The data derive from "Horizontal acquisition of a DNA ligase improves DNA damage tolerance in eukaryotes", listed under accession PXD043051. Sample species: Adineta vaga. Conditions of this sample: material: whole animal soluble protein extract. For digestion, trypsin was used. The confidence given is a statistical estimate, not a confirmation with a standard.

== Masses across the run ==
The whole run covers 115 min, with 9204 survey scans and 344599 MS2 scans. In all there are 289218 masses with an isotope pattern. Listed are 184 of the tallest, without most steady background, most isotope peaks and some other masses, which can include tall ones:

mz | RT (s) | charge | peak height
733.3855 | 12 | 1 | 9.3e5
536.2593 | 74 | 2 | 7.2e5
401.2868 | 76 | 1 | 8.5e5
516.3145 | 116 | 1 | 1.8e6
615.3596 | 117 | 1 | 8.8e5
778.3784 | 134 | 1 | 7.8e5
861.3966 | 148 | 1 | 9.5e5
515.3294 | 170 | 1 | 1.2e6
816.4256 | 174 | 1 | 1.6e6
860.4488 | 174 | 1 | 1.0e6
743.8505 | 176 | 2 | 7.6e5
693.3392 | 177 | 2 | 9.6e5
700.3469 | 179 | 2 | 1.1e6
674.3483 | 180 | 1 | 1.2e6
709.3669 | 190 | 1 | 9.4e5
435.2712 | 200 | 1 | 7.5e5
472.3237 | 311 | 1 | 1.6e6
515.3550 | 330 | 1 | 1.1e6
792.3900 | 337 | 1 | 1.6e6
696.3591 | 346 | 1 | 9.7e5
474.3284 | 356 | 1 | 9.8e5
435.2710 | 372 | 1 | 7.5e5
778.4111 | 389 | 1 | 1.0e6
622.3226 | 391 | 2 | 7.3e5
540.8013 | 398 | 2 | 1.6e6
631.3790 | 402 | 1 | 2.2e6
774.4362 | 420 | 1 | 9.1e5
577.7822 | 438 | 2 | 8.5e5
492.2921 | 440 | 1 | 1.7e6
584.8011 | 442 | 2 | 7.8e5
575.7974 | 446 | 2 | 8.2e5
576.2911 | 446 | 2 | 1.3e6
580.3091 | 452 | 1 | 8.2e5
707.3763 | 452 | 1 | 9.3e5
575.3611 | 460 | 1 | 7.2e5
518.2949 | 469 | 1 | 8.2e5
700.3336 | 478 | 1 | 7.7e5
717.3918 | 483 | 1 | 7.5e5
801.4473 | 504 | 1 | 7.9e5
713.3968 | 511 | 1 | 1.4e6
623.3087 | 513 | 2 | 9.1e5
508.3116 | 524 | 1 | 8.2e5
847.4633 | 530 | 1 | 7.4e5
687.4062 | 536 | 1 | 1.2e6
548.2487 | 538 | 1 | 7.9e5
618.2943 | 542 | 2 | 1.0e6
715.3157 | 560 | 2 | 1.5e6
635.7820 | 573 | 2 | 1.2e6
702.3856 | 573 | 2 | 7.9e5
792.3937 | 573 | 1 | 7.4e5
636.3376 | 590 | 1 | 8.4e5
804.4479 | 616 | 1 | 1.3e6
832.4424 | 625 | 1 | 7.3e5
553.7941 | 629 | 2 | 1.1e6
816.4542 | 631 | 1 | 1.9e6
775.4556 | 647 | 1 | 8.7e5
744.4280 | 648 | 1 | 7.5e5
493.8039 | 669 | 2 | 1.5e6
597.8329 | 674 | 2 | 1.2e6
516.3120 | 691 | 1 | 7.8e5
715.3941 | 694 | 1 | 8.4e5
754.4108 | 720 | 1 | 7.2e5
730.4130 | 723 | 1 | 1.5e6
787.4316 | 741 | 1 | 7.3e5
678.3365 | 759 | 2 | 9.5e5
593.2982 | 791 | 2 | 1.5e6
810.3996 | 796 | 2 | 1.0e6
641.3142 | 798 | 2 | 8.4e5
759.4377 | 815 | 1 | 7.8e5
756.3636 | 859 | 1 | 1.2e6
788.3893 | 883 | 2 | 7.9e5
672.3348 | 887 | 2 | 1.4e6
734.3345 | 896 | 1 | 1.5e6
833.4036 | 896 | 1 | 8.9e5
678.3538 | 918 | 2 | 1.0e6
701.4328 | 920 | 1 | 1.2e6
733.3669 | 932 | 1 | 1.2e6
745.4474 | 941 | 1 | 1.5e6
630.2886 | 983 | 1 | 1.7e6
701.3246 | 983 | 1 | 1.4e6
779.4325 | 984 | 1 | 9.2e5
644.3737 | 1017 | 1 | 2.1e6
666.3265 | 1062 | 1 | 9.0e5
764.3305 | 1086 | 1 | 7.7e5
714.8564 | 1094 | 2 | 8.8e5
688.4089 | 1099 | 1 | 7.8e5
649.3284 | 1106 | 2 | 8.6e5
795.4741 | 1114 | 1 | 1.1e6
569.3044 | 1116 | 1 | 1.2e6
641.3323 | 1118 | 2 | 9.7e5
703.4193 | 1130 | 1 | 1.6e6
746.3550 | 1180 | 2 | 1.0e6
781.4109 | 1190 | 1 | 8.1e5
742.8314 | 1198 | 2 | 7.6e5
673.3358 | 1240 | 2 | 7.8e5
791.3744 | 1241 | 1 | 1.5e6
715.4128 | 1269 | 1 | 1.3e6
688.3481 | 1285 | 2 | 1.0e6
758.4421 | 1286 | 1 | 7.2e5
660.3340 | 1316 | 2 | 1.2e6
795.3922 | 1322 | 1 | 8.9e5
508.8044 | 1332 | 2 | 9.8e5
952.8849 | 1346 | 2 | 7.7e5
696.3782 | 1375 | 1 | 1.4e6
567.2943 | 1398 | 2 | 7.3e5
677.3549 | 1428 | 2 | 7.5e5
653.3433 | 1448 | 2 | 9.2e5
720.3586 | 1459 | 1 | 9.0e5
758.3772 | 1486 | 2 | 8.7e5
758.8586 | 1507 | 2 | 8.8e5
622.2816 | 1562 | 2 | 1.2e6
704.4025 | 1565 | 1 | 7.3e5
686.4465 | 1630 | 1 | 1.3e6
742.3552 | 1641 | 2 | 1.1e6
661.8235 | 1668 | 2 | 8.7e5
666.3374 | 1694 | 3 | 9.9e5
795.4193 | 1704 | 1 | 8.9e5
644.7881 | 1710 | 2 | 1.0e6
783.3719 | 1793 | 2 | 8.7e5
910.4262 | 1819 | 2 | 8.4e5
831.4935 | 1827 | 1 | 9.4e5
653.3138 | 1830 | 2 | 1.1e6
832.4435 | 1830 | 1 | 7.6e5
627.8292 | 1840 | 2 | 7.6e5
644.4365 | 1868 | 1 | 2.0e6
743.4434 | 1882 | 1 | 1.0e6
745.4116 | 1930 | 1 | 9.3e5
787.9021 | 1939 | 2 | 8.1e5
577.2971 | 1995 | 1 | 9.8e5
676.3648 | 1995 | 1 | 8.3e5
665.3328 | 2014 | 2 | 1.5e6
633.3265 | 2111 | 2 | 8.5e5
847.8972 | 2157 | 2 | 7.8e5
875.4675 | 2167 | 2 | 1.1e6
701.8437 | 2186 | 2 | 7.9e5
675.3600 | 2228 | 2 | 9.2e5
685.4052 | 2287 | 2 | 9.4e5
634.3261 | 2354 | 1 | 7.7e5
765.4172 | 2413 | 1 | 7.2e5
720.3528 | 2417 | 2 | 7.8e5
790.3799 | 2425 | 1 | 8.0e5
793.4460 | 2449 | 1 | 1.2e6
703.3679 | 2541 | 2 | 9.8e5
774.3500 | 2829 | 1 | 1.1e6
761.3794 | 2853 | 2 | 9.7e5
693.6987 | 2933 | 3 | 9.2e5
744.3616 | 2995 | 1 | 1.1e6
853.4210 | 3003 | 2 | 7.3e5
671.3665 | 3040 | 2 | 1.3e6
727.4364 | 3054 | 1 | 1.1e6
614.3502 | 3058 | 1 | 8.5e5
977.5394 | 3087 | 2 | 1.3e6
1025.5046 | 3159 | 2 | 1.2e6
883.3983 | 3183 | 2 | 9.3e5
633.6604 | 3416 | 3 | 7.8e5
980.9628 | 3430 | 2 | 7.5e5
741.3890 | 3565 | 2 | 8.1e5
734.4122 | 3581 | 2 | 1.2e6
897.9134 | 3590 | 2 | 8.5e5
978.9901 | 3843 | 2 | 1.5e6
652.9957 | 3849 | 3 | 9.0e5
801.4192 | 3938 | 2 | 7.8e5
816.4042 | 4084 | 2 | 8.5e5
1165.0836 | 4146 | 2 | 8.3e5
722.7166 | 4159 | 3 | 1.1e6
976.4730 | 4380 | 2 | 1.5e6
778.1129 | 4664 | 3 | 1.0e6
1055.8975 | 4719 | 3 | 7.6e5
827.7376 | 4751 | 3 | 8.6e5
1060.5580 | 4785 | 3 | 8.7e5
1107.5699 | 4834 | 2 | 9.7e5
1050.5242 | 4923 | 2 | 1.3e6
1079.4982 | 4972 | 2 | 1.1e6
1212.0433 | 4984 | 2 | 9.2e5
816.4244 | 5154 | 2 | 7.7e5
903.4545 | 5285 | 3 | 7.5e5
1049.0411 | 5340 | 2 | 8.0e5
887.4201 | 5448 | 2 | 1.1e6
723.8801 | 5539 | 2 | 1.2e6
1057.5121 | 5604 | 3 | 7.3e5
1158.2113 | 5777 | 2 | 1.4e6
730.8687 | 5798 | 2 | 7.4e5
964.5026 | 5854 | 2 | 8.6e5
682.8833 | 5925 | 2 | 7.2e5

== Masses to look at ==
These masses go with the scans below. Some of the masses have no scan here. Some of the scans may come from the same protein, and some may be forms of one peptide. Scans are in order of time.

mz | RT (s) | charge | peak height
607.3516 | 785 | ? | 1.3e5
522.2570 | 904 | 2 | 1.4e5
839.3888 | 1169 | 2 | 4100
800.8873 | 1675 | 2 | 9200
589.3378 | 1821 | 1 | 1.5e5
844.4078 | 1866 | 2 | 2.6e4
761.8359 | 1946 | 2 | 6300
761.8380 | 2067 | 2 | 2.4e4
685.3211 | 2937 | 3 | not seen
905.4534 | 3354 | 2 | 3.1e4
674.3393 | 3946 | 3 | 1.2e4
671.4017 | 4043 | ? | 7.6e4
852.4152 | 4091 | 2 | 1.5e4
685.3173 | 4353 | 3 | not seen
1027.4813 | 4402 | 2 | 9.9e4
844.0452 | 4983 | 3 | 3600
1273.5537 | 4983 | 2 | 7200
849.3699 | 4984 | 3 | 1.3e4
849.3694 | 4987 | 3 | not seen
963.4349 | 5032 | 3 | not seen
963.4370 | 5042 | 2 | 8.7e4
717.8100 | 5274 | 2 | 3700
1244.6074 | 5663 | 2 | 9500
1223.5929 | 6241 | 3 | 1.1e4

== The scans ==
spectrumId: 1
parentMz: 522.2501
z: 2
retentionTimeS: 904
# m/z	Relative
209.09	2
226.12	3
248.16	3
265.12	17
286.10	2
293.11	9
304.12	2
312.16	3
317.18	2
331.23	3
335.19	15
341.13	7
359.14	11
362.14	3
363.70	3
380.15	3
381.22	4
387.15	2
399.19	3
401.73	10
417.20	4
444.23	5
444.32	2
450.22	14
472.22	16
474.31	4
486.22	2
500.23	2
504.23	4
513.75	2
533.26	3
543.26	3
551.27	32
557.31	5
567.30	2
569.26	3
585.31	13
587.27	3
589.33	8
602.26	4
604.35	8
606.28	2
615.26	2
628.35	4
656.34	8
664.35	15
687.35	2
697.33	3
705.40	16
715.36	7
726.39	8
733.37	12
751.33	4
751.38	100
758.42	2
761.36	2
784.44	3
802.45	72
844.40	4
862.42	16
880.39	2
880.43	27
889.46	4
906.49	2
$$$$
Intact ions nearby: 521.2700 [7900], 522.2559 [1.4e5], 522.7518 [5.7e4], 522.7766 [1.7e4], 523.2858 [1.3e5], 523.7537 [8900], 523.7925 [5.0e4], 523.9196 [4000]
Peak assignments: 335.19 y3 +TSK, 450.22 y4 +D, 551.27 y5 +T, 664.35 y6 +L, 751.38 y7 +S, 880.43 y8 +E, 293.11 b2 +YE, 380.15 b3 +S, 317.18 y3-18, 533.26 y5-18, 733.37 y7-18, 862.42 y8-18, 362.14 b3-18, 265.12 a2, 286.10 int(DTS-18), 304.12 int(DTS), 417.20 int(SLTD)
Candidate peptides:
- YESLTDTSK: likely
- YESLTDSTK: unlikely

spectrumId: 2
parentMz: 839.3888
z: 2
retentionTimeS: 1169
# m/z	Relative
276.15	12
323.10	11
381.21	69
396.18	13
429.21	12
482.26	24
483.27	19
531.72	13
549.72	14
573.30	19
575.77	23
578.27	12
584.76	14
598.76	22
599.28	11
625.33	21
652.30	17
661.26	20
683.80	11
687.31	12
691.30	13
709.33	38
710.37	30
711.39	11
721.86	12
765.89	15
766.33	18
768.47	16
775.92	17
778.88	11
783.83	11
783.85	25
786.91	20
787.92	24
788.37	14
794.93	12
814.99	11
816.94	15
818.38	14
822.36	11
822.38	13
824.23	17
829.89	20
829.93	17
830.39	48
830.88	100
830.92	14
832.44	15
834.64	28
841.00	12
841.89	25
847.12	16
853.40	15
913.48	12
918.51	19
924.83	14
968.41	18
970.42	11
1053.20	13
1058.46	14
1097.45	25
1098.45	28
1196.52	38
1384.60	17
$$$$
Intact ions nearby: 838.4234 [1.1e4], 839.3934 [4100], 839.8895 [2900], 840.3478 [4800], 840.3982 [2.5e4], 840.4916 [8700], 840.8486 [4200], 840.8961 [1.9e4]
Peak assignments: 381.21 y3 +SFK, 482.26 y4 +T, 710.37 y6 +EV, 709.33 b6, 968.41 b9 +SGD, 1097.45 b10 +E, 1196.52 b11 +V, 598.76 b11(2+), 1384.60 b13 +TS, 766.33 b14(2+) +F, 683.80 b13-18(2+), 830.39 parent-18(2+), 830.88 parent-17(2+), 1098.45 b10 isotope
Candidate peptides:
- RYNSSTSGDEVTSFK: confident
Source protein: a variant or close relative of Hsp82 (B3G3X7, Adineta vaga)

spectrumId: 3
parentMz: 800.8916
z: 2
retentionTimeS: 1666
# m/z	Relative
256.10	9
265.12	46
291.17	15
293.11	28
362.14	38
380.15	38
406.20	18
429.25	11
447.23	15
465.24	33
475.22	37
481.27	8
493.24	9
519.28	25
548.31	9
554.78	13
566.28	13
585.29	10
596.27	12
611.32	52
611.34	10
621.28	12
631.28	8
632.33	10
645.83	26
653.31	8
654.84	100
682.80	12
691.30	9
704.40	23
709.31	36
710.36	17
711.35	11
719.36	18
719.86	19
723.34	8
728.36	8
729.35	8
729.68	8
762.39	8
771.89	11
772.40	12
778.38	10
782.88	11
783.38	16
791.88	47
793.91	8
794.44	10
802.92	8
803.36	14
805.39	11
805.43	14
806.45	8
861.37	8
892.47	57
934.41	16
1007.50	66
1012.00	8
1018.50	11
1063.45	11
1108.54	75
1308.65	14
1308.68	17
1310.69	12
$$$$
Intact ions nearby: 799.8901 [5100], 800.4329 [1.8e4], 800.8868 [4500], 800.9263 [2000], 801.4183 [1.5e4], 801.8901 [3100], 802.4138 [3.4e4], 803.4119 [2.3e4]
Peak assignments: 291.17 y3 +SGK, 406.20 y4 +D, 519.28 y5 +L, 704.40 y6 +K[Carbamidomethyl], 805.43 y7 +T, 892.47 y8 +S, 1007.50 y9 +D, 1108.54 y10 +T, 554.78 y10(2+), 611.32 y11(2+) +L, 1308.65 y12 +S, 654.84 y12(2+), 719.36 y13(2+) +E, 293.11 b2 +YE, 380.15 b3 +S, 709.31 b6 +LTD, 645.83 y12-18(2+), 710.36 y13-18(2+), 362.14 b3-18, 475.22 b4-18, 691.30 b6-18, 265.12 a2, 791.88 parent-18(2+), 719.86 y13(2+) isotope
Candidate peptides:
- YESLTDSTK[Carbamidomethyl]LDSGK: probable
Source protein: a variant or close relative of Hsp82 (B3G3X7, Adineta vaga)

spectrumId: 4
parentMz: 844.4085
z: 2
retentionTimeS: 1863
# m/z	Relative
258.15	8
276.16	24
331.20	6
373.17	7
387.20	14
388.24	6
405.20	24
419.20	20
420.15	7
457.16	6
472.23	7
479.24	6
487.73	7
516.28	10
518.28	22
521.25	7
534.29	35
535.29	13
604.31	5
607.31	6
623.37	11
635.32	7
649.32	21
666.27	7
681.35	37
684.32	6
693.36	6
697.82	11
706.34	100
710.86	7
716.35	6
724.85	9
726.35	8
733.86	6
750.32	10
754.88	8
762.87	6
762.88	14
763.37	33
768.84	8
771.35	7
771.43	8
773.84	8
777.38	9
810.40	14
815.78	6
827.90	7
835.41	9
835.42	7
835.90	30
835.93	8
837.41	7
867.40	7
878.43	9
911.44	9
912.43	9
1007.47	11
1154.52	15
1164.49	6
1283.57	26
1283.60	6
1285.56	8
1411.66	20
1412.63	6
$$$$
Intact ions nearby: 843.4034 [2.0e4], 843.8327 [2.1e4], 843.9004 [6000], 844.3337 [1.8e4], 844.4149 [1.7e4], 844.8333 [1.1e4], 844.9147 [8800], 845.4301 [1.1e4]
Peak assignments: 276.16 y2 +EK, 405.20 y3 +E, 518.28 y4 +L, 681.35 y5 +Y, 810.40 y6 +E, 911.44 y7 +T, 1154.52 y9 +DQ, 1283.57 y10 +E, 1411.66 y11 +K, 706.34 y11(2+), 762.87 y12(2+) +L, 534.29 b4, 649.32 b5 +D, 777.38 b6 +Q, 878.43 b7 +T, 1007.47 b8 +E, 1283.60 b10 +YL, 771.35 b12(2+) +EE, 258.15 y2-18, 516.28 b4-18, 697.82 b11-18(2+), 835.41 parent-18(2+), 835.90 parent-17(2+), 912.43 y7 isotope
Candidate peptides:
- YLKEDQTEYLEEK: confident
Source protein: a variant or close relative of Hsp82 (B3G3X7, Adineta vaga)

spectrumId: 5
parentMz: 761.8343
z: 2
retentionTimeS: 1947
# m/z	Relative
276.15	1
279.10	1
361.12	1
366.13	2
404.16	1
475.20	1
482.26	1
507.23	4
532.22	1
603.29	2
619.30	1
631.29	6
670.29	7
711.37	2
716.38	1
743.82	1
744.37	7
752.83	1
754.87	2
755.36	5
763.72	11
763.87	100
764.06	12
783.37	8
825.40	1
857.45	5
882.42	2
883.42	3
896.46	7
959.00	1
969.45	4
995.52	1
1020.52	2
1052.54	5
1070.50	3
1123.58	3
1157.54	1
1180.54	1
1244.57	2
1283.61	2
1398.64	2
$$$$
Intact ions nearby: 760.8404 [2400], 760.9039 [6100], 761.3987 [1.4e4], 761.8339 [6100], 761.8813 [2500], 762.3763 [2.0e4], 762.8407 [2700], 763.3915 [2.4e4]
Peak assignments: 482.26 y4, 825.40 y7 +DEV, 882.42 y8 +G, 969.45 y9 +S, 1070.50 y10 +T, 1157.54 y11 +S, 1244.57 y12 +S, 279.10 b2 +YN[Deamidated], 366.13 b3 +S, 752.83 parent-18(2+)
Candidate peptides:
- YN[Deamidated]SSTSGDEVTSFK: probable
Source protein: a variant or close relative of Hsp82 (B3G3X7, Adineta vaga)

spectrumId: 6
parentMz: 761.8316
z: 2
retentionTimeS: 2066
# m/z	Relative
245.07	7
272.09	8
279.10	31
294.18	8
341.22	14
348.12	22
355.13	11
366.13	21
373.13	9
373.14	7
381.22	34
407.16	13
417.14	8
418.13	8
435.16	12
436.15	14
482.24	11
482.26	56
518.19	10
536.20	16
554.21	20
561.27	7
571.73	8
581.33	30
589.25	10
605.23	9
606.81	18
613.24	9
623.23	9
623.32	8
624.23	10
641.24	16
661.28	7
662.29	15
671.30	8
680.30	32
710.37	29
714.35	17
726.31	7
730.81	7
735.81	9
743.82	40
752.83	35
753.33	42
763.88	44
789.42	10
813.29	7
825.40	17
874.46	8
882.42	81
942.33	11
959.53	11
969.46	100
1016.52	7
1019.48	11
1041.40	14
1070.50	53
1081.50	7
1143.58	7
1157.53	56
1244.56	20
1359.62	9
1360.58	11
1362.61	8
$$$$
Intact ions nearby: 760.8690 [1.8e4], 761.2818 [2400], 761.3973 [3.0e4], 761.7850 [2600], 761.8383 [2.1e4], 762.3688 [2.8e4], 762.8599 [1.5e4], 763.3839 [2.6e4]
Same precursor as scan 5, but 2 min later. Shared peaks include that scan's b3, y4, y7, y8, y9, y10, y11 and y12.
Peak assignments: 294.18 y2 +FK, 381.22 y3 +S, 482.26 y4 +T, 581.33 y5 +V, 710.37 y6 +E, 825.40 y7 +D, 882.42 y8 +G, 969.46 y9 +S, 1070.50 y10 +T, 1157.53 y11 +S, 1244.56 y12 +S, 680.30 y13(2+) +N[Deamidated], 279.10 b2 +YN[Deamidated], 366.13 b3 +S, 554.21 b5 +ST, 641.24 b6 +S, 813.29 b8 +GD, 942.33 b9 +E, 1041.40 b10 +V, 671.30 y13-18(2+), 348.12 b3-18, 536.20 b5-18, 623.23 b6-18, 752.83 parent-18(2+), 753.33 parent-17(2+)
Candidate peptides:
- YN[Deamidated]SSTSGDEVTSFK: confident
Source protein: a variant or close relative of Hsp82 (B3G3X7, Adineta vaga)

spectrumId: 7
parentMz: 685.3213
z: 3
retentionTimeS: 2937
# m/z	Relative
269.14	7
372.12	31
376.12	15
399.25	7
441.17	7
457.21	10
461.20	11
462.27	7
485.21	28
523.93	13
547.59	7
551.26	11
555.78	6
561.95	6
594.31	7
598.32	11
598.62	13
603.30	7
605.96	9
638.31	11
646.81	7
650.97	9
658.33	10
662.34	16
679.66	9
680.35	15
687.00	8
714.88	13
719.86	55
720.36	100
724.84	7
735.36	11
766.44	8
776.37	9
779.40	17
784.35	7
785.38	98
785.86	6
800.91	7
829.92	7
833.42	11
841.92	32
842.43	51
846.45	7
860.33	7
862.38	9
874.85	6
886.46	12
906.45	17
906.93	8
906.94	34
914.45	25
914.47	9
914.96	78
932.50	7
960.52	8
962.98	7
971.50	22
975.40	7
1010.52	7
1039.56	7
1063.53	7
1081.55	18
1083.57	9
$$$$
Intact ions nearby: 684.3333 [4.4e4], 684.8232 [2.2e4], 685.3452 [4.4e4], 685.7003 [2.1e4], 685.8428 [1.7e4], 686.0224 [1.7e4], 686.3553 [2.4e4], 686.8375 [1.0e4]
Peak assignments: 766.44 y6, 1010.52 y8 +ED, 1081.55 y9 +A, 662.34 y11(2+) +EI, 719.86 y12(2+) +D, 785.38 y13(2+) +M, 841.92 y14(2+) +L, 906.45 y15(2+) +E, 372.12 b3 +C[Pyro-carbamidomethyl]VE, 485.21 b4 +L, 860.33 b7 +MDE, 1063.53 y9-18, 776.37 y13-18(2+), 833.42 y14-17(2+), 457.21 a4, 679.66 parent-17(3+), 376.12 int(MDE), 842.43 y14(2+) isotope, 906.94 y15(2+) isotope
Candidate peptides:
- C[Pyro-carbamidomethyl]VELMDEIAEDKESFKK: likely
Source protein: a variant or close relative of Hsp82 (B3G3X7, Adineta vaga), if the peptide is right

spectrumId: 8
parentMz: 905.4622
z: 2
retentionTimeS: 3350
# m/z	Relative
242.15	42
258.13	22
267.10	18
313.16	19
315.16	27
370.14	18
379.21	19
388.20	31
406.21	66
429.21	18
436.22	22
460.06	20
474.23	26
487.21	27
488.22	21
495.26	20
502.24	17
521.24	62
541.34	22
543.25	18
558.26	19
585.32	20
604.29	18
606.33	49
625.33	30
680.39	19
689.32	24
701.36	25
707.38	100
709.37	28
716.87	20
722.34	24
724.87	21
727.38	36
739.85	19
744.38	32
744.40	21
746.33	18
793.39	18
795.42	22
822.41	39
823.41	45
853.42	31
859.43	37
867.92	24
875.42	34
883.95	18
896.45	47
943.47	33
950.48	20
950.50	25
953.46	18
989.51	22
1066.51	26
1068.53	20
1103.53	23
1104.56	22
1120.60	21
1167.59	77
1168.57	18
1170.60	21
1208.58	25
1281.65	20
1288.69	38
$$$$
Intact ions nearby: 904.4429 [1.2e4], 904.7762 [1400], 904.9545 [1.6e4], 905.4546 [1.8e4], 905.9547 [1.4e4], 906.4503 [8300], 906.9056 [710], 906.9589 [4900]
Peak assignments: 436.22 y4, 606.33 y6 +GI, 707.38 y7 +T, 822.41 y8 +D, 1066.51 y10 +MI, 1167.59 y11 +T, 315.16 b3 +KAD, 429.21 b4 +N, 744.38 b7 +TLT, 875.42 b8 +M, 1103.53 b10 +ID, 625.33 b6-18, 823.41 b16-18(2+), 896.45 parent-18(2+)
Candidate peptides:
- KADNTLTMIDTGIGMTK: confident
Source protein: a variant or close relative of Hsp82 (B3G3X7, Adineta vaga)

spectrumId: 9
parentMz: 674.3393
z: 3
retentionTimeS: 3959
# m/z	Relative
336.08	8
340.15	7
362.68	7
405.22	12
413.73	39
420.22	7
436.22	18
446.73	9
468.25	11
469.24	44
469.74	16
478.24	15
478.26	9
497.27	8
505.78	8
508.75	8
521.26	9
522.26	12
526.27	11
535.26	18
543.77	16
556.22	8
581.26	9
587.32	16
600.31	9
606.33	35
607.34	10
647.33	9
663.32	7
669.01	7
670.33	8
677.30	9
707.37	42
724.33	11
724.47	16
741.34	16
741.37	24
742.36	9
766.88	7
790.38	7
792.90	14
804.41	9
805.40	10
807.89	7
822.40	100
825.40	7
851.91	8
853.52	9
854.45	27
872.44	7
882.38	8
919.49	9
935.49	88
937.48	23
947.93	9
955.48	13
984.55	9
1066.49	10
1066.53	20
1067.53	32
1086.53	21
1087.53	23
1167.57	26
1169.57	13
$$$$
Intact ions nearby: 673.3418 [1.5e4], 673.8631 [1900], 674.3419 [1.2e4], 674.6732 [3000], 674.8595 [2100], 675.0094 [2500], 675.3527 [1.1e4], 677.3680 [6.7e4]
Relative to scan 8, the neutral mass is about 211.09 Da heavier. Recurring here: scan 8's y4, y6, y7, y8, y10 and y11. Shifted by that mass: that scan's b7 to 955.48 (b9 here), b8 to 1086.53 (b10 here).
Peak assignments: 436.22 y4, 606.33 y6 +GI, 707.37 y7 +T, 822.40 y8 +D, 935.49 y9 +I, 468.25 y9(2+), 1066.53 y10 +M, 1167.57 y11 +T, 526.27 b5, 741.34 b7 +NT, 854.45 b8 +L, 955.48 b9 +T, 478.24 b9(2+), 1086.53 b10 +M, 543.77 b10(2+), 600.31 b11(2+) +I, 724.33 b7-17, 937.48 b9-18, 469.24 b9-18(2+), 469.74 b9-17(2+), 535.26 b10-17(2+), 1087.53 b10 isotope
Candidate peptides:
- PNKADNTLTMIDTGIGMTK: confident
Source protein: a variant or close relative of Hsp82 (B3G3X7, Adineta vaga)

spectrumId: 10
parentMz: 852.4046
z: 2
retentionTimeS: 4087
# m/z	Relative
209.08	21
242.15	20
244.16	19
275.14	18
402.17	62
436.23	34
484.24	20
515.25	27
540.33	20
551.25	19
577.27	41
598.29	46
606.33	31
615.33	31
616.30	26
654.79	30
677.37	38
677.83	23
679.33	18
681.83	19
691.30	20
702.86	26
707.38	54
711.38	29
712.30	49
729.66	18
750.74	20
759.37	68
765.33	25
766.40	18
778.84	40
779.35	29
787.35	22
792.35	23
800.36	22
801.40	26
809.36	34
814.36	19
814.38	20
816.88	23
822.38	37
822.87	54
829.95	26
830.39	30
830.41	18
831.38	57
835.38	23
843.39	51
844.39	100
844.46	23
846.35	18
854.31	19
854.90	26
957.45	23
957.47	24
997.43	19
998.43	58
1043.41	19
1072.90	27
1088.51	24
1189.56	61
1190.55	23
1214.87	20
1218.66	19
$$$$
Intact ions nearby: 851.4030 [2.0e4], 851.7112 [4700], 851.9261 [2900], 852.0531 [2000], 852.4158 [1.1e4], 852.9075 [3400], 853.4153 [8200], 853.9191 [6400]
Relative to scan 8, the neutral mass is about 106.12 Da lighter. Shared peaks include that scan's y4, y6 and y7. Moved by the same mass: that scan's b10 to 997.43 (b9 here).
Peak assignments: 436.23 y4, 606.33 y6 +GI, 707.38 y7 +T, 844.39 y8 +D[Cation:Na], 957.47 y9 +I, 1088.51 y10 +M, 1189.56 y11 +T, 759.37 y14(2+) +NTL, 816.88 y15(2+) +D, 402.17 b4, 515.25 b5 +L, 616.30 b6 +T, 997.43 b9 +MID[Cation:Na], 598.29 b6-18, 843.39 parent-18(2+)
Candidate peptides:
- ADNTLTMIDTGIGMTK, carrying a sodium ion in place of a proton (+21.982 Da) at an undetermined site: probable
Source protein: a variant or close relative of Hsp82 (B3G3X7, Adineta vaga)

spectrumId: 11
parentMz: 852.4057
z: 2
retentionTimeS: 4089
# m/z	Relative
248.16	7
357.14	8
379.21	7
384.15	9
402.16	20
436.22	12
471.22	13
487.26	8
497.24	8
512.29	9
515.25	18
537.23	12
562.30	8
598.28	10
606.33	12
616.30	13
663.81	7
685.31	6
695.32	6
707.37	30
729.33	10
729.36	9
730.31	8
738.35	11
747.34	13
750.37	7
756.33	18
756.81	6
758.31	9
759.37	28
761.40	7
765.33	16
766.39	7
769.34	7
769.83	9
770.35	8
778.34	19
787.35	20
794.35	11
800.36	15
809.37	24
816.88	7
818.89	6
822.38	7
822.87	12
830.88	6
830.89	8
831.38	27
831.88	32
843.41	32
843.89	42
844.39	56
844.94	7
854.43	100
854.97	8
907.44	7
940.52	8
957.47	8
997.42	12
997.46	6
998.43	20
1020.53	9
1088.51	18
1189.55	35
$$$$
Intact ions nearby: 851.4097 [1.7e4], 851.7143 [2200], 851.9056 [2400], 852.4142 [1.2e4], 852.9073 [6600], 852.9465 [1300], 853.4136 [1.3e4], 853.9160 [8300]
The same precursor as scan 10 and at about the same time. Recurring here: scan 10's y6, y7, y8, y9, y10, y11, y14(2+) and y15(2+).
Peak assignments: 248.16 y2 +TK, 379.21 y3 +M, 436.22 y4 +G, 606.33 y6 +GI, 707.37 y7 +T, 844.39 y8 +D[Cation:Na], 957.47 y9 +I, 1088.51 y10 +M, 1189.55 y11 +T, 759.37 y14(2+) +NTL, 816.88 y15(2+) +D, 402.16 b4, 515.25 b5 +L, 616.30 b6 +T, 747.34 b7 +M, 997.42 b9 +ID[Cation:Na], 750.37 y14-18(2+), 384.15 b4-18, 497.24 b5-18, 598.28 b6-18, 729.33 b7-18, 730.31 b7-17, 843.41 parent-18(2+), 843.89 parent-17(2+)
Candidate peptides:
- ADNTLTMIDTGIGMTK + a sodium ion in place of a proton (+21.982 Da) (site open): probable
Source protein: a variant or close relative of Hsp82 (B3G3X7, Adineta vaga)

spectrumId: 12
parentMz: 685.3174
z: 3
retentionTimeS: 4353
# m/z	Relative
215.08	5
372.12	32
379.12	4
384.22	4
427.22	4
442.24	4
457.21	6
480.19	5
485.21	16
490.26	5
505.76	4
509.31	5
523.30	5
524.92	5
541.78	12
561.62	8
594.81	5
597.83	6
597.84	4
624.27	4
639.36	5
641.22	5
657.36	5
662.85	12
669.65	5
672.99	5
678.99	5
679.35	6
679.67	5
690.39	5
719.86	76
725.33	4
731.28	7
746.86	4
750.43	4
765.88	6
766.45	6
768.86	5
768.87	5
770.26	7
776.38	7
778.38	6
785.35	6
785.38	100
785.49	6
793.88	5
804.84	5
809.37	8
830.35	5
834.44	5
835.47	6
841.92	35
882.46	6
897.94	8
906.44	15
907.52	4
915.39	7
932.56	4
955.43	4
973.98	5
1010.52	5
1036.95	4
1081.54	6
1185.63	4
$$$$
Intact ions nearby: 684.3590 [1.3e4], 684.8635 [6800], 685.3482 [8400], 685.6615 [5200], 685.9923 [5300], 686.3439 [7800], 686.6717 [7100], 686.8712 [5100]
Peak assignments: 509.31 y4, 766.45 y6 +KE, 1010.52 y8 +ED, 505.76 y8(2+), 1081.54 y9 +A, 597.83 y10(2+) +I, 719.86 y12(2+) +DE, 785.38 y13(2+) +M, 841.92 y14(2+) +L, 561.62 y14(3+), 906.44 y15(2+) +E, 372.12 b3 +C[Pyro-carbamidomethyl]VE, 485.21 b4 +L, 731.28 b6 +MD, 776.38 y13-18(2+), 897.94 y15-17(2+), 215.08 a2, 457.21 a4
Candidate peptides:
- C[Pyro-carbamidomethyl]VELMDEIAEDKESFKK: likely
Source protein: a variant or close relative of Hsp82 (B3G3X7, Adineta vaga), if the peptide is right

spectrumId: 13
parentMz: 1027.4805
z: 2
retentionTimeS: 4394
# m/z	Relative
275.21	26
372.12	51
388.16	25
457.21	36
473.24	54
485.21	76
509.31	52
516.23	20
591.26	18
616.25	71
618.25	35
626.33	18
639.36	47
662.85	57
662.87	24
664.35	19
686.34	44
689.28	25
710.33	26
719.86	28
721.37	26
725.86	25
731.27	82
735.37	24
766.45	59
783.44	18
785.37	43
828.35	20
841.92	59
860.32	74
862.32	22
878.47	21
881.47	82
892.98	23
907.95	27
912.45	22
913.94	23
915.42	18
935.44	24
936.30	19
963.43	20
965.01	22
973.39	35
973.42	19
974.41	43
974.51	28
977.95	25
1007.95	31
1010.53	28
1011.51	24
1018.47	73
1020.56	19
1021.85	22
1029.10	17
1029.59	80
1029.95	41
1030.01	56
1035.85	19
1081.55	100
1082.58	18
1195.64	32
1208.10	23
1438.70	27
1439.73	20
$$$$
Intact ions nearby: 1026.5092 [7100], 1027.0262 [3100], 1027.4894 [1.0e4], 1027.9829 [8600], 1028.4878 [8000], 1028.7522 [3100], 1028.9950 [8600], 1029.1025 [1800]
Peak assignments: 275.21 y2 +KK, 509.31 y4 +SF, 766.45 y6 +KE, 881.47 y7 +D, 1010.53 y8 +E, 1081.55 y9 +A, 1438.70 y12 +DEI, 719.86 y12(2+), 785.37 y13(2+) +M, 841.92 y14(2+) +L, 372.12 b3 +C[Pyro-carbamidomethyl]VE, 485.21 b4 +L, 616.25 b5 +M, 731.27 b6 +D, 860.32 b7 +E, 973.39 b8 +I, 457.21 a4, 1018.47 parent-18(2+)
Candidate peptides:
- C[Pyro-carbamidomethyl]VELMDEIAEDKESFKK: likely
Source protein: a variant or close relative of Hsp82 (B3G3X7, Adineta vaga), if the peptide is right

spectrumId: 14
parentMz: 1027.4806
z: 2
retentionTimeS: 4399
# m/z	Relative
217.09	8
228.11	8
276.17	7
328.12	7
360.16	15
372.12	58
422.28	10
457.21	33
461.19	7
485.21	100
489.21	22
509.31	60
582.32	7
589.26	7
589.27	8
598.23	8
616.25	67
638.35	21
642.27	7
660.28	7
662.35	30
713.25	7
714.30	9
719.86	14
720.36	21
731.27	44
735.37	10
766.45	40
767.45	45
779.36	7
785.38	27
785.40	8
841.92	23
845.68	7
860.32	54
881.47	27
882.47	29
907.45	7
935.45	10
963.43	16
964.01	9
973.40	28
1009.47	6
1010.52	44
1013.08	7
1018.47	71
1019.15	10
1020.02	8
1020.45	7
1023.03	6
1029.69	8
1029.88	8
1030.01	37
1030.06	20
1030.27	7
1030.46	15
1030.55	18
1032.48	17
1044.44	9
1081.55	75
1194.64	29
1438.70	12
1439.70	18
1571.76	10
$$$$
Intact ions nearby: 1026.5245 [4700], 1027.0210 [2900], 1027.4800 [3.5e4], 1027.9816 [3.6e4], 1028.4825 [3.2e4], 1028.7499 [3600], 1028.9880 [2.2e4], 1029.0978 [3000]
Peak assignments: 422.28 y3 +FKK, 509.31 y4 +S, 638.35 y5 +E, 766.45 y6 +K, 881.47 y7 +D, 1010.52 y8 +E, 1081.55 y9 +A, 1194.64 y10 +I, 662.35 y11(2+) +E, 1438.70 y12 +D, 719.86 y12(2+), 785.38 y13(2+) +M, 841.92 y14(2+) +L, 372.12 b3 +C[Pyro-carbamidomethyl]VE, 485.21 b4 +L, 616.25 b5 +M, 731.27 b6 +D, 860.32 b7 +E, 973.40 b8 +I, 1044.44 b9 +A, 457.21 a4, 1018.47 parent-18(2+), 276.17 int(FK), 360.16 int(LMD), 489.21 int(ELMD), 720.36 y12(2+) isotope, 882.47 y7 isotope, 1439.70 y12 isotope
Candidate peptides:
- C[Pyro-carbamidomethyl]VELMDEIAEDKESFKK: likely
Source protein: a variant or close relative of Hsp82 (B3G3X7, Adineta vaga), if the peptide is right

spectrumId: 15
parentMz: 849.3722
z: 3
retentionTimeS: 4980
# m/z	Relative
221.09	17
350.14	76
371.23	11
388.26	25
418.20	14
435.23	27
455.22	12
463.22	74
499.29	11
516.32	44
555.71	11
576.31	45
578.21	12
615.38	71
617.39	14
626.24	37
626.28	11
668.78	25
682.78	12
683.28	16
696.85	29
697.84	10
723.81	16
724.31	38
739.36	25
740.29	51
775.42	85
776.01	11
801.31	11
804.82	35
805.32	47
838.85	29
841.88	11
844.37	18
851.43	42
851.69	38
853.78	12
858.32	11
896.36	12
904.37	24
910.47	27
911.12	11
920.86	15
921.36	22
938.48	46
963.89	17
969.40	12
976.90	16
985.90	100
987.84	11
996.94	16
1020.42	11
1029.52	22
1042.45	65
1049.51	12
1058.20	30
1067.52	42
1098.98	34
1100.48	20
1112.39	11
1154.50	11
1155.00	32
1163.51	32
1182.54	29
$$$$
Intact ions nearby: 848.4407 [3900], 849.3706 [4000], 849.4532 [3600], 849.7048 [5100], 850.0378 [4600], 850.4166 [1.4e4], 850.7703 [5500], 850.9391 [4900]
Peak assignments: 388.26 y3 +QLK, 516.32 y4 +Q, 615.38 y5 +V, 775.42 y6 +C[Carbamidomethyl], 938.48 y7 +Y, 1067.52 y8 +E, 1182.54 y9 +D, 696.85 y11(2+) +PI, 904.37 y14(2+) +M[Oxidation]TE[Cation:Ca], 985.90 y15(2+) +Y, 1042.45 y16(2+) +I, 1098.98 y17(2+) +I, 1163.51 y18(2+) +E, 221.09 b2 +GY, 350.14 b3 +E, 463.22 b4 +I, 576.31 b5 +I, 739.36 b6 +Y, 371.23 y3-17, 499.29 y4-17, 1049.51 y8-18, 976.90 y15-18(2+), 1154.50 y18-18(2+), 1155.00 y18-17(2+), 435.23 a4, 455.22 int(PIDE)
Candidate peptides:
- GYEIIYM[Oxidation]TEPIDEYC[Carbamidomethyl]VQQLK plus a calcium ion in place of two protons (+37.947 Da), site not determined: probable
Source protein: a variant or close relative of Hsp82 (B3G3X7, Adineta vaga)

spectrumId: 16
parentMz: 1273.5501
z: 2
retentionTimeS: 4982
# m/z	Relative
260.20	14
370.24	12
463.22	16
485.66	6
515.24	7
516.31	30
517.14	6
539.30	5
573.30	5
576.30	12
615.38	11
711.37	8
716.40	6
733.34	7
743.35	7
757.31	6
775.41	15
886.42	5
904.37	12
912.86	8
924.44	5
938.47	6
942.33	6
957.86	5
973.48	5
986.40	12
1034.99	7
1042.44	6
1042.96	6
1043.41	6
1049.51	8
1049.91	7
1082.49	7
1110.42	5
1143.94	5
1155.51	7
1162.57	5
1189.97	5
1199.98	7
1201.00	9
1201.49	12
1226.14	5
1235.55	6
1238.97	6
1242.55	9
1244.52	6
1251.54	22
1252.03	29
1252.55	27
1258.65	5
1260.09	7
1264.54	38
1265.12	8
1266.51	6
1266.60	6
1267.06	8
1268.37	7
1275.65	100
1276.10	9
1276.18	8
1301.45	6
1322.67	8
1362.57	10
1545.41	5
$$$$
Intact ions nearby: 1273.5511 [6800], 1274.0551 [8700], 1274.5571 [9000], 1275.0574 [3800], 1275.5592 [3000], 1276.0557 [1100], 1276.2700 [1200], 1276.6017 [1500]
Peak assignments: 260.20 y2 +LK, 516.31 y4 +QQ, 615.38 y5 +V, 775.41 y6 +C[Carbamidomethyl], 938.47 y7 +Y, 904.37 y14(2+), 1042.44 y16(2+) +IY, 463.22 b4, 576.30 b5 +I, 1049.51 y8-18, 1264.54 parent-18(2+)
Candidate peptides:
- GYEIIYM[Oxidation]TEPIDEYC[Carbamidomethyl]VQQLK with a calcium ion in place of two protons (+37.947 Da) (unlocalised): unlikely
Source protein: a variant or close relative of Hsp82 (B3G3X7, Adineta vaga), if the peptide is right

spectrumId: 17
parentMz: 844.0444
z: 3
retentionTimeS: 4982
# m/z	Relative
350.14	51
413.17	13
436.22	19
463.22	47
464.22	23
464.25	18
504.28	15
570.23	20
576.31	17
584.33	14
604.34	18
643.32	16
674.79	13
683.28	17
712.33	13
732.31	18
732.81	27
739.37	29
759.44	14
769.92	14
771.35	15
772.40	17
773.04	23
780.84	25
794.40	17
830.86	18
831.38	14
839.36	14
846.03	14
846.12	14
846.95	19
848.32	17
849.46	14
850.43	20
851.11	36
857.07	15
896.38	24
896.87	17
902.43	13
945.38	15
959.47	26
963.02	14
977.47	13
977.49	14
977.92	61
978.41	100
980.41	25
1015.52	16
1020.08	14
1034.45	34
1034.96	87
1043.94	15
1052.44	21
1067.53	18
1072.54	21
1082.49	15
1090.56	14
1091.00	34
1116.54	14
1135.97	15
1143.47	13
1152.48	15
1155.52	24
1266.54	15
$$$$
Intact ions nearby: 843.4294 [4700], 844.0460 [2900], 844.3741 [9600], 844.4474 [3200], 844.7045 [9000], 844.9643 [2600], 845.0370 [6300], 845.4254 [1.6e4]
Peak assignments: 1067.53 y8, 830.86 y13(2+), 896.38 y14(2+) +M, 977.92 y15(2+) +Y, 1034.45 y16(2+) +I, 1091.00 y17(2+) +I, 1155.52 y18(2+) +E, 350.14 b3 +GYE, 463.22 b4 +I, 576.31 b5 +I, 739.37 b6 +Y, 1082.49 y17-17(2+), 978.41 y15(2+) isotope
Candidate peptides:
- GYEIIYMTEPIDEYC[Carbamidomethyl]VQQLK + a calcium ion in place of two protons (+37.947 Da) (site open): possible
Source protein: a variant or close relative of Hsp82 (B3G3X7, Adineta vaga), if the peptide is right

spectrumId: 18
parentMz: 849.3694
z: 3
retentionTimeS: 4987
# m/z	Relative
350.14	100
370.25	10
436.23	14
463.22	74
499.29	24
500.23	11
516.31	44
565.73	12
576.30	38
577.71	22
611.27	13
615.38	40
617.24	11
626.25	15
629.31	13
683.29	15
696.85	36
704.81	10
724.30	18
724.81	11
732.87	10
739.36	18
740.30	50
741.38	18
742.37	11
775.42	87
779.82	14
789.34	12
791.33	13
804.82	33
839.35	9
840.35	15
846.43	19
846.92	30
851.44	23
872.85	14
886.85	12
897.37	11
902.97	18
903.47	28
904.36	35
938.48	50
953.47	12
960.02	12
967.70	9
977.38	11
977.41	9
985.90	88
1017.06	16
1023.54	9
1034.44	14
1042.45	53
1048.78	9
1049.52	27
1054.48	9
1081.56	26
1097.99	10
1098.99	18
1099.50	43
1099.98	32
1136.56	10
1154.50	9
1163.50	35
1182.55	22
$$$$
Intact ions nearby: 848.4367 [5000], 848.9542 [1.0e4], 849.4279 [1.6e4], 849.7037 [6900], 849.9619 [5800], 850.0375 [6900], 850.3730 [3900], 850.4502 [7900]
The same precursor as scan 15 and at about the same time. The peaks in common include that scan's y7, y9, y11(2+), y14(2+), y15(2+), y16(2+), y17(2+) and y18(2+).
Peak assignments: 516.31 y4, 615.38 y5 +V, 775.42 y6 +C[Carbamidomethyl], 938.48 y7 +Y, 1182.55 y9 +DE, 696.85 y11(2+) +PI, 904.36 y14(2+) +M[Oxidation]TE[Cation:Ca], 985.90 y15(2+) +Y, 1042.45 y16(2+) +I, 1098.99 y17(2+) +I, 1163.50 y18(2+) +E, 350.14 b3 +GYE, 463.22 b4 +I, 576.30 b5 +I, 739.36 b6 +Y, 370.25 y3-18, 499.29 y4-17, 1049.52 y8-18, 977.41 y15-17(2+), 1154.50 y18-18(2+), 1099.50 y17(2+) isotope
Candidate peptides:
- GYEIIYM[Oxidation]TEPIDEYC[Carbamidomethyl]VQQLK with a calcium ion in place of two protons (+37.947 Da); the site is not settled: probable
Source protein: a variant or close relative of Hsp82 (B3G3X7, Adineta vaga)

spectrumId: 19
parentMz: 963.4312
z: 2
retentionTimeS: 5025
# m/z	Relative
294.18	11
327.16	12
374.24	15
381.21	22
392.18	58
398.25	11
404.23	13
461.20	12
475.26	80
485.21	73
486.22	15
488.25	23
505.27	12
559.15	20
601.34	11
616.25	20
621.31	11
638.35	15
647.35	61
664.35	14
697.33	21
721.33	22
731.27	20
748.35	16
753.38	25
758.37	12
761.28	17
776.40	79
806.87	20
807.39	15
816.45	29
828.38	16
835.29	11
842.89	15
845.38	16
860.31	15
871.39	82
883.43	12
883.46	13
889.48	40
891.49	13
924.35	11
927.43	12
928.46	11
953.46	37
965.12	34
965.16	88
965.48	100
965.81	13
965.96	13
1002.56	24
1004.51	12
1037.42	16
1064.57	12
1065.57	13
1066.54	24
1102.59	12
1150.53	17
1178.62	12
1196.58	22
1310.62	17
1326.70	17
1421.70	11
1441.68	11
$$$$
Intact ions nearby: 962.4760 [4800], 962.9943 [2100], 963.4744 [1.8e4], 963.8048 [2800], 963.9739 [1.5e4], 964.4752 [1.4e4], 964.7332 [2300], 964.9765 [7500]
Peak assignments: 294.18 y2 +FK, 381.21 y3 +S, 638.35 y5 +KE, 753.38 y6 +D, 953.46 y8 +AE, 1066.54 y9 +I, 1310.62 y11 +DE, 1441.68 y12 +M, 721.33 y12(2+), 485.21 b4, 616.25 b5 +M, 731.27 b6 +D, 860.31 b7 +E, 621.31 y5-17, 883.43 y15-17(2+)
Candidate peptides:
- C[Pyro-carbamidomethyl]VELMDEIAEDKESFK: likely
Source protein: a variant or close relative of Hsp82 (B3G3X7, Adineta vaga), if the peptide is right

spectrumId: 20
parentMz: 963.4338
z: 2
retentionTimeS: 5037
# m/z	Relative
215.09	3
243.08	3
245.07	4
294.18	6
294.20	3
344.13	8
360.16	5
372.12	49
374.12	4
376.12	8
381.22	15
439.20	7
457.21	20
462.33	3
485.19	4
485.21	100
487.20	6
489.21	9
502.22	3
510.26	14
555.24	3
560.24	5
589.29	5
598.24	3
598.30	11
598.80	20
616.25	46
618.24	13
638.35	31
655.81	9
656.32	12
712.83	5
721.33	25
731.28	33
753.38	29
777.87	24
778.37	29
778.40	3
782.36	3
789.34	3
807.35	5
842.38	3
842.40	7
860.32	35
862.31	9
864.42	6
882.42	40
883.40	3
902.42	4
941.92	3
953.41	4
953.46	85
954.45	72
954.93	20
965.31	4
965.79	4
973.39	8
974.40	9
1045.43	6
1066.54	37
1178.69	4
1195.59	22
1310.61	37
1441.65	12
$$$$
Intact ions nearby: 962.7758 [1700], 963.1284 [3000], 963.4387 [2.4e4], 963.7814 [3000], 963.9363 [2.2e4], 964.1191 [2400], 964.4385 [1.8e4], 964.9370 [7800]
Peak assignments: 294.18 y2 +FK, 381.22 y3 +S, 510.26 y4 +E, 638.35 y5 +K, 753.38 y6 +D, 882.42 y7 +E, 953.46 y8 +A, 1066.54 y9 +I, 1195.59 y10 +E, 598.30 y10(2+), 1310.61 y11 +D, 655.81 y11(2+), 1441.65 y12 +M, 721.33 y12(2+), 777.87 y13(2+) +L, 842.40 y14(2+) +E, 243.08 b2 +C[Pyro-carbamidomethyl]V, 372.12 b3 +E, 485.21 b4 +L, 616.25 b5 +M, 731.28 b6 +D, 860.32 b7 +E, 973.39 b8 +I, 864.42 y7-18, 589.29 y10-18(2+), 215.09 a2, 344.13 a3, 457.21 a4, 954.93 parent-17(2+), 360.16 int(LMD), 376.12 int(MDE), 489.21 int(ELMD), 656.32 y11(2+) isotope, 778.37 y13(2+) isotope, 974.40 b8 isotope
Candidate peptides:
- C[Pyro-carbamidomethyl]VELMDEIAEDKESFK: likely
Source protein: a variant or close relative of Hsp82 (B3G3X7, Adineta vaga), if the peptide is right

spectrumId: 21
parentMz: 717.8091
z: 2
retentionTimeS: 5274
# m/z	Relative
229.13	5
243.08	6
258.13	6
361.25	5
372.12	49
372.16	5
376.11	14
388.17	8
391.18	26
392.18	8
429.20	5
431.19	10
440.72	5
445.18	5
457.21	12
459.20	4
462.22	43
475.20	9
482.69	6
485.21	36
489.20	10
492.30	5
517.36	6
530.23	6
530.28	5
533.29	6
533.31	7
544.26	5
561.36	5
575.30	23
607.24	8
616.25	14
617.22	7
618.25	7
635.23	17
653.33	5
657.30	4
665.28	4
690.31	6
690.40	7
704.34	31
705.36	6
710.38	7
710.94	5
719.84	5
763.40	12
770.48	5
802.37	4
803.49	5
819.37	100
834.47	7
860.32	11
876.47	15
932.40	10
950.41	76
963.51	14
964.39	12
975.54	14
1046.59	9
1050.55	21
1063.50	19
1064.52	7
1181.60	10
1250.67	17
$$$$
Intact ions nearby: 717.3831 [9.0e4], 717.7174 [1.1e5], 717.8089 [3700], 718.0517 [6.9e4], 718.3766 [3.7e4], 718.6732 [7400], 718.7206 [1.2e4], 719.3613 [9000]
Peak assignments: 391.18 y3 +EDK, 462.22 y4 +A, 575.30 y5 +I, 704.34 y6 +E, 819.37 y7 +D, 950.41 y8 +M, 1063.50 y9 +L, 243.08 b2 +C[Pyro-carbamidomethyl]V, 372.12 b3 +E, 485.21 b4 +L, 616.25 b5 +M, 860.32 b7 +DE, 932.40 y8-18, 457.21 a4, 376.11 int(MDE), 429.20 int(DEIA), 489.20 int(ELMD)
Candidate peptides:
- C[Pyro-carbamidomethyl]VELMDEIAEDK: likely
Source protein: a variant or close relative of Hsp82 (B3G3X7, Adineta vaga), if the peptide is right

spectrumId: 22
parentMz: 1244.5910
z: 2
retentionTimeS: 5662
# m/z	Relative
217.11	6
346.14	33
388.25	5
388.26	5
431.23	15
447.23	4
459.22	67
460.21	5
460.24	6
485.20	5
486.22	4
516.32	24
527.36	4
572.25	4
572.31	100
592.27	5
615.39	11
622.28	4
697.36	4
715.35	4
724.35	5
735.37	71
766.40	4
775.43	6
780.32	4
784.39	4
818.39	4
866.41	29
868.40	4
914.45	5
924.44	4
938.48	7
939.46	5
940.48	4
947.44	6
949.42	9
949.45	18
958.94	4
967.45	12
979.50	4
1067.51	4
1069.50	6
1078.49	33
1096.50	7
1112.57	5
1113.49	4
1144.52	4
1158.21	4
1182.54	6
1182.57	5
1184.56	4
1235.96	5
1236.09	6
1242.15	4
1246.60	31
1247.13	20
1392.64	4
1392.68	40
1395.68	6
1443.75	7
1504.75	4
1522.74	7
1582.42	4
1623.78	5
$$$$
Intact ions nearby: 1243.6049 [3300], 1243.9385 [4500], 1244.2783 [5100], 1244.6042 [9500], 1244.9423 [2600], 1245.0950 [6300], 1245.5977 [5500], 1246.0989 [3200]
Peak assignments: 388.25 y3 +QLK, 516.32 y4 +Q, 615.39 y5 +V, 938.48 y7 +YC[Carbamidomethyl], 1067.51 y8 +E, 1182.54 y9 +D, 1392.68 y11 +PI, 447.23 b4, 1236.09 parent-17(2+)
Candidate peptides:
- GFEIIYMIEPIDEYC[Carbamidomethyl]VQQLK: probable
Source protein: a variant or close relative of Hsp82 (B3G3X7, Adineta vaga)

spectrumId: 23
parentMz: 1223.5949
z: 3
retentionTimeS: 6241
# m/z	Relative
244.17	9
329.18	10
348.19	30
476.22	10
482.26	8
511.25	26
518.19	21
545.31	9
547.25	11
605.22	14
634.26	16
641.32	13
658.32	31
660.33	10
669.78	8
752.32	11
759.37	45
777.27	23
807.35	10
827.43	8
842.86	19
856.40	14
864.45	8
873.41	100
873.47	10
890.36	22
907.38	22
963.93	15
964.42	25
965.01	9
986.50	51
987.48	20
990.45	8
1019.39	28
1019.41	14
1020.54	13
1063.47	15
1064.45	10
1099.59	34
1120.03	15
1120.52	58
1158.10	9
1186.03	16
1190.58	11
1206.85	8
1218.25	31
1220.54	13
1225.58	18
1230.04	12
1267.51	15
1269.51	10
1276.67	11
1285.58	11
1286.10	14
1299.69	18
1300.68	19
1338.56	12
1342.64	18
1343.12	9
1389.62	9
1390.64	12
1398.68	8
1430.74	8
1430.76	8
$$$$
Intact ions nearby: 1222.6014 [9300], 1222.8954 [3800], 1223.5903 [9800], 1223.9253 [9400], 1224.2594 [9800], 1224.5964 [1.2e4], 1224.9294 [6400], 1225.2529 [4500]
Peak assignments: 348.19 y3 +SNK, 511.25 y4 +Y, 658.32 y5 +F, 759.37 y6 +T, 873.41 y7 +N, 986.50 y8 +I, 1099.59 y9 +I, 1299.69 y11 +SL, 1430.74 y12 +M, 518.19 b4, 605.22 b5 +S, 777.27 b7 +GD, 890.36 b8 +L, 1019.41 b9 +E, 1267.51 b11 +TF, 1338.56 b12 +A, 856.40 y7-17, 827.43 y14-18(2+), 329.18 int(INT), 476.22 int(FQAE), 1300.68 y11 isotope
Candidate peptides:
- MEQESGDLETFAFQAEIAQLMSLIINTFYSNK: confident
Source protein: Hsp82 (B3G3X7, Adineta vaga)

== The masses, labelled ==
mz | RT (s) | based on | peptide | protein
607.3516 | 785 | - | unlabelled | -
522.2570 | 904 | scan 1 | YESLTDTSK (uncertain) | -
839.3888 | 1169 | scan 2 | RYNSSTSGDEVTSFK | a variant or close relative of Hsp82 (B3G3X7)
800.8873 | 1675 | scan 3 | YESLTDSTK[Carbamidomethyl]LDSGK | a variant or close relative of Hsp82 (B3G3X7)
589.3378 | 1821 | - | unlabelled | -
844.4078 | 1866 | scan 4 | YLKEDQTEYLEEK | a variant or close relative of Hsp82 (B3G3X7)
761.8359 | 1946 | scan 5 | YN[Deamidated]SSTSGDEVTSFK | a variant or close relative of Hsp82 (B3G3X7)
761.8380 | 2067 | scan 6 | YN[Deamidated]SSTSGDEVTSFK | a variant or close relative of Hsp82 (B3G3X7)
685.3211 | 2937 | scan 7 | C[Pyro-carbamidomethyl]VELMDEIAEDKESFKK (uncertain) | a variant or close relative of Hsp82 (B3G3X7), if the peptide is right
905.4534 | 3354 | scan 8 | KADNTLTMIDTGIGMTK | a variant or close relative of Hsp82 (B3G3X7)
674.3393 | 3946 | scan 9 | PNKADNTLTMIDTGIGMTK | a variant or close relative of Hsp82 (B3G3X7)
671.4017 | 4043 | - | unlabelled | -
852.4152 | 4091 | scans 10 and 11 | ADNTLTMIDTGIGMTK with a sodium ion in place of a proton (+21.982 Da) (unlocalised) | a variant or close relative of Hsp82 (B3G3X7)
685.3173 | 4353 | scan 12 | C[Pyro-carbamidomethyl]VELMDEIAEDKESFKK (uncertain) | a variant or close relative of Hsp82 (B3G3X7), if the peptide is right
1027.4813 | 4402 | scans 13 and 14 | C[Pyro-carbamidomethyl]VELMDEIAEDKESFKK (uncertain) | a variant or close relative of Hsp82 (B3G3X7), if the peptide is right
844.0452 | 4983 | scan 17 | GYEIIYMTEPIDEYC[Carbamidomethyl]VQQLK, carrying a calcium ion in place of two protons (+37.947 Da) at an undetermined site (only a guess) | a variant or close relative of Hsp82 (B3G3X7), if the peptide is right
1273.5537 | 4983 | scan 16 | GYEIIYM[Oxidation]TEPIDEYC[Carbamidomethyl]VQQLK, carrying a calcium ion in place of two protons (+37.947 Da) at an undetermined site (only a guess) | a variant or close relative of Hsp82 (B3G3X7), if the peptide is right
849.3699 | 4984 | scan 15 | GYEIIYM[Oxidation]TEPIDEYC[Carbamidomethyl]VQQLK with a calcium ion in place of two protons (+37.947 Da) (unlocalised) | a variant or close relative of Hsp82 (B3G3X7)
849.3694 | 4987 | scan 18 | GYEIIYM[Oxidation]TEPIDEYC[Carbamidomethyl]VQQLK, carrying a calcium ion in place of two protons (+37.947 Da) at an undetermined site | a variant or close relative of Hsp82 (B3G3X7)
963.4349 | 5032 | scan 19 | C[Pyro-carbamidomethyl]VELMDEIAEDKESFK (uncertain) | a variant or close relative of Hsp82 (B3G3X7), if the peptide is right
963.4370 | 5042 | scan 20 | C[Pyro-carbamidomethyl]VELMDEIAEDKESFK (uncertain) | a variant or close relative of Hsp82 (B3G3X7), if the peptide is right
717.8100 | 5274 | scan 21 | C[Pyro-carbamidomethyl]VELMDEIAEDK (uncertain) | a variant or close relative of Hsp82 (B3G3X7), if the peptide is right
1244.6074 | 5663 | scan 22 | GFEIIYMIEPIDEYC[Carbamidomethyl]VQQLK | a variant or close relative of Hsp82 (B3G3X7)
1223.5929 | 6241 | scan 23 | MEQESGDLETFAFQAEIAQLMSLIINTFYSNK | Hsp82 (B3G3X7)

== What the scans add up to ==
- Scans 2, 3, 4, 5, 6, 8, 9, 10, 11, 15, 18, 22 and 23: 10 peptides of Hsp82 (B3G3X7, Adineta vaga) or of its close relatives. Scans 7, 12, 13, 14, 16, 17, 19, 20 and 21 may belong here too.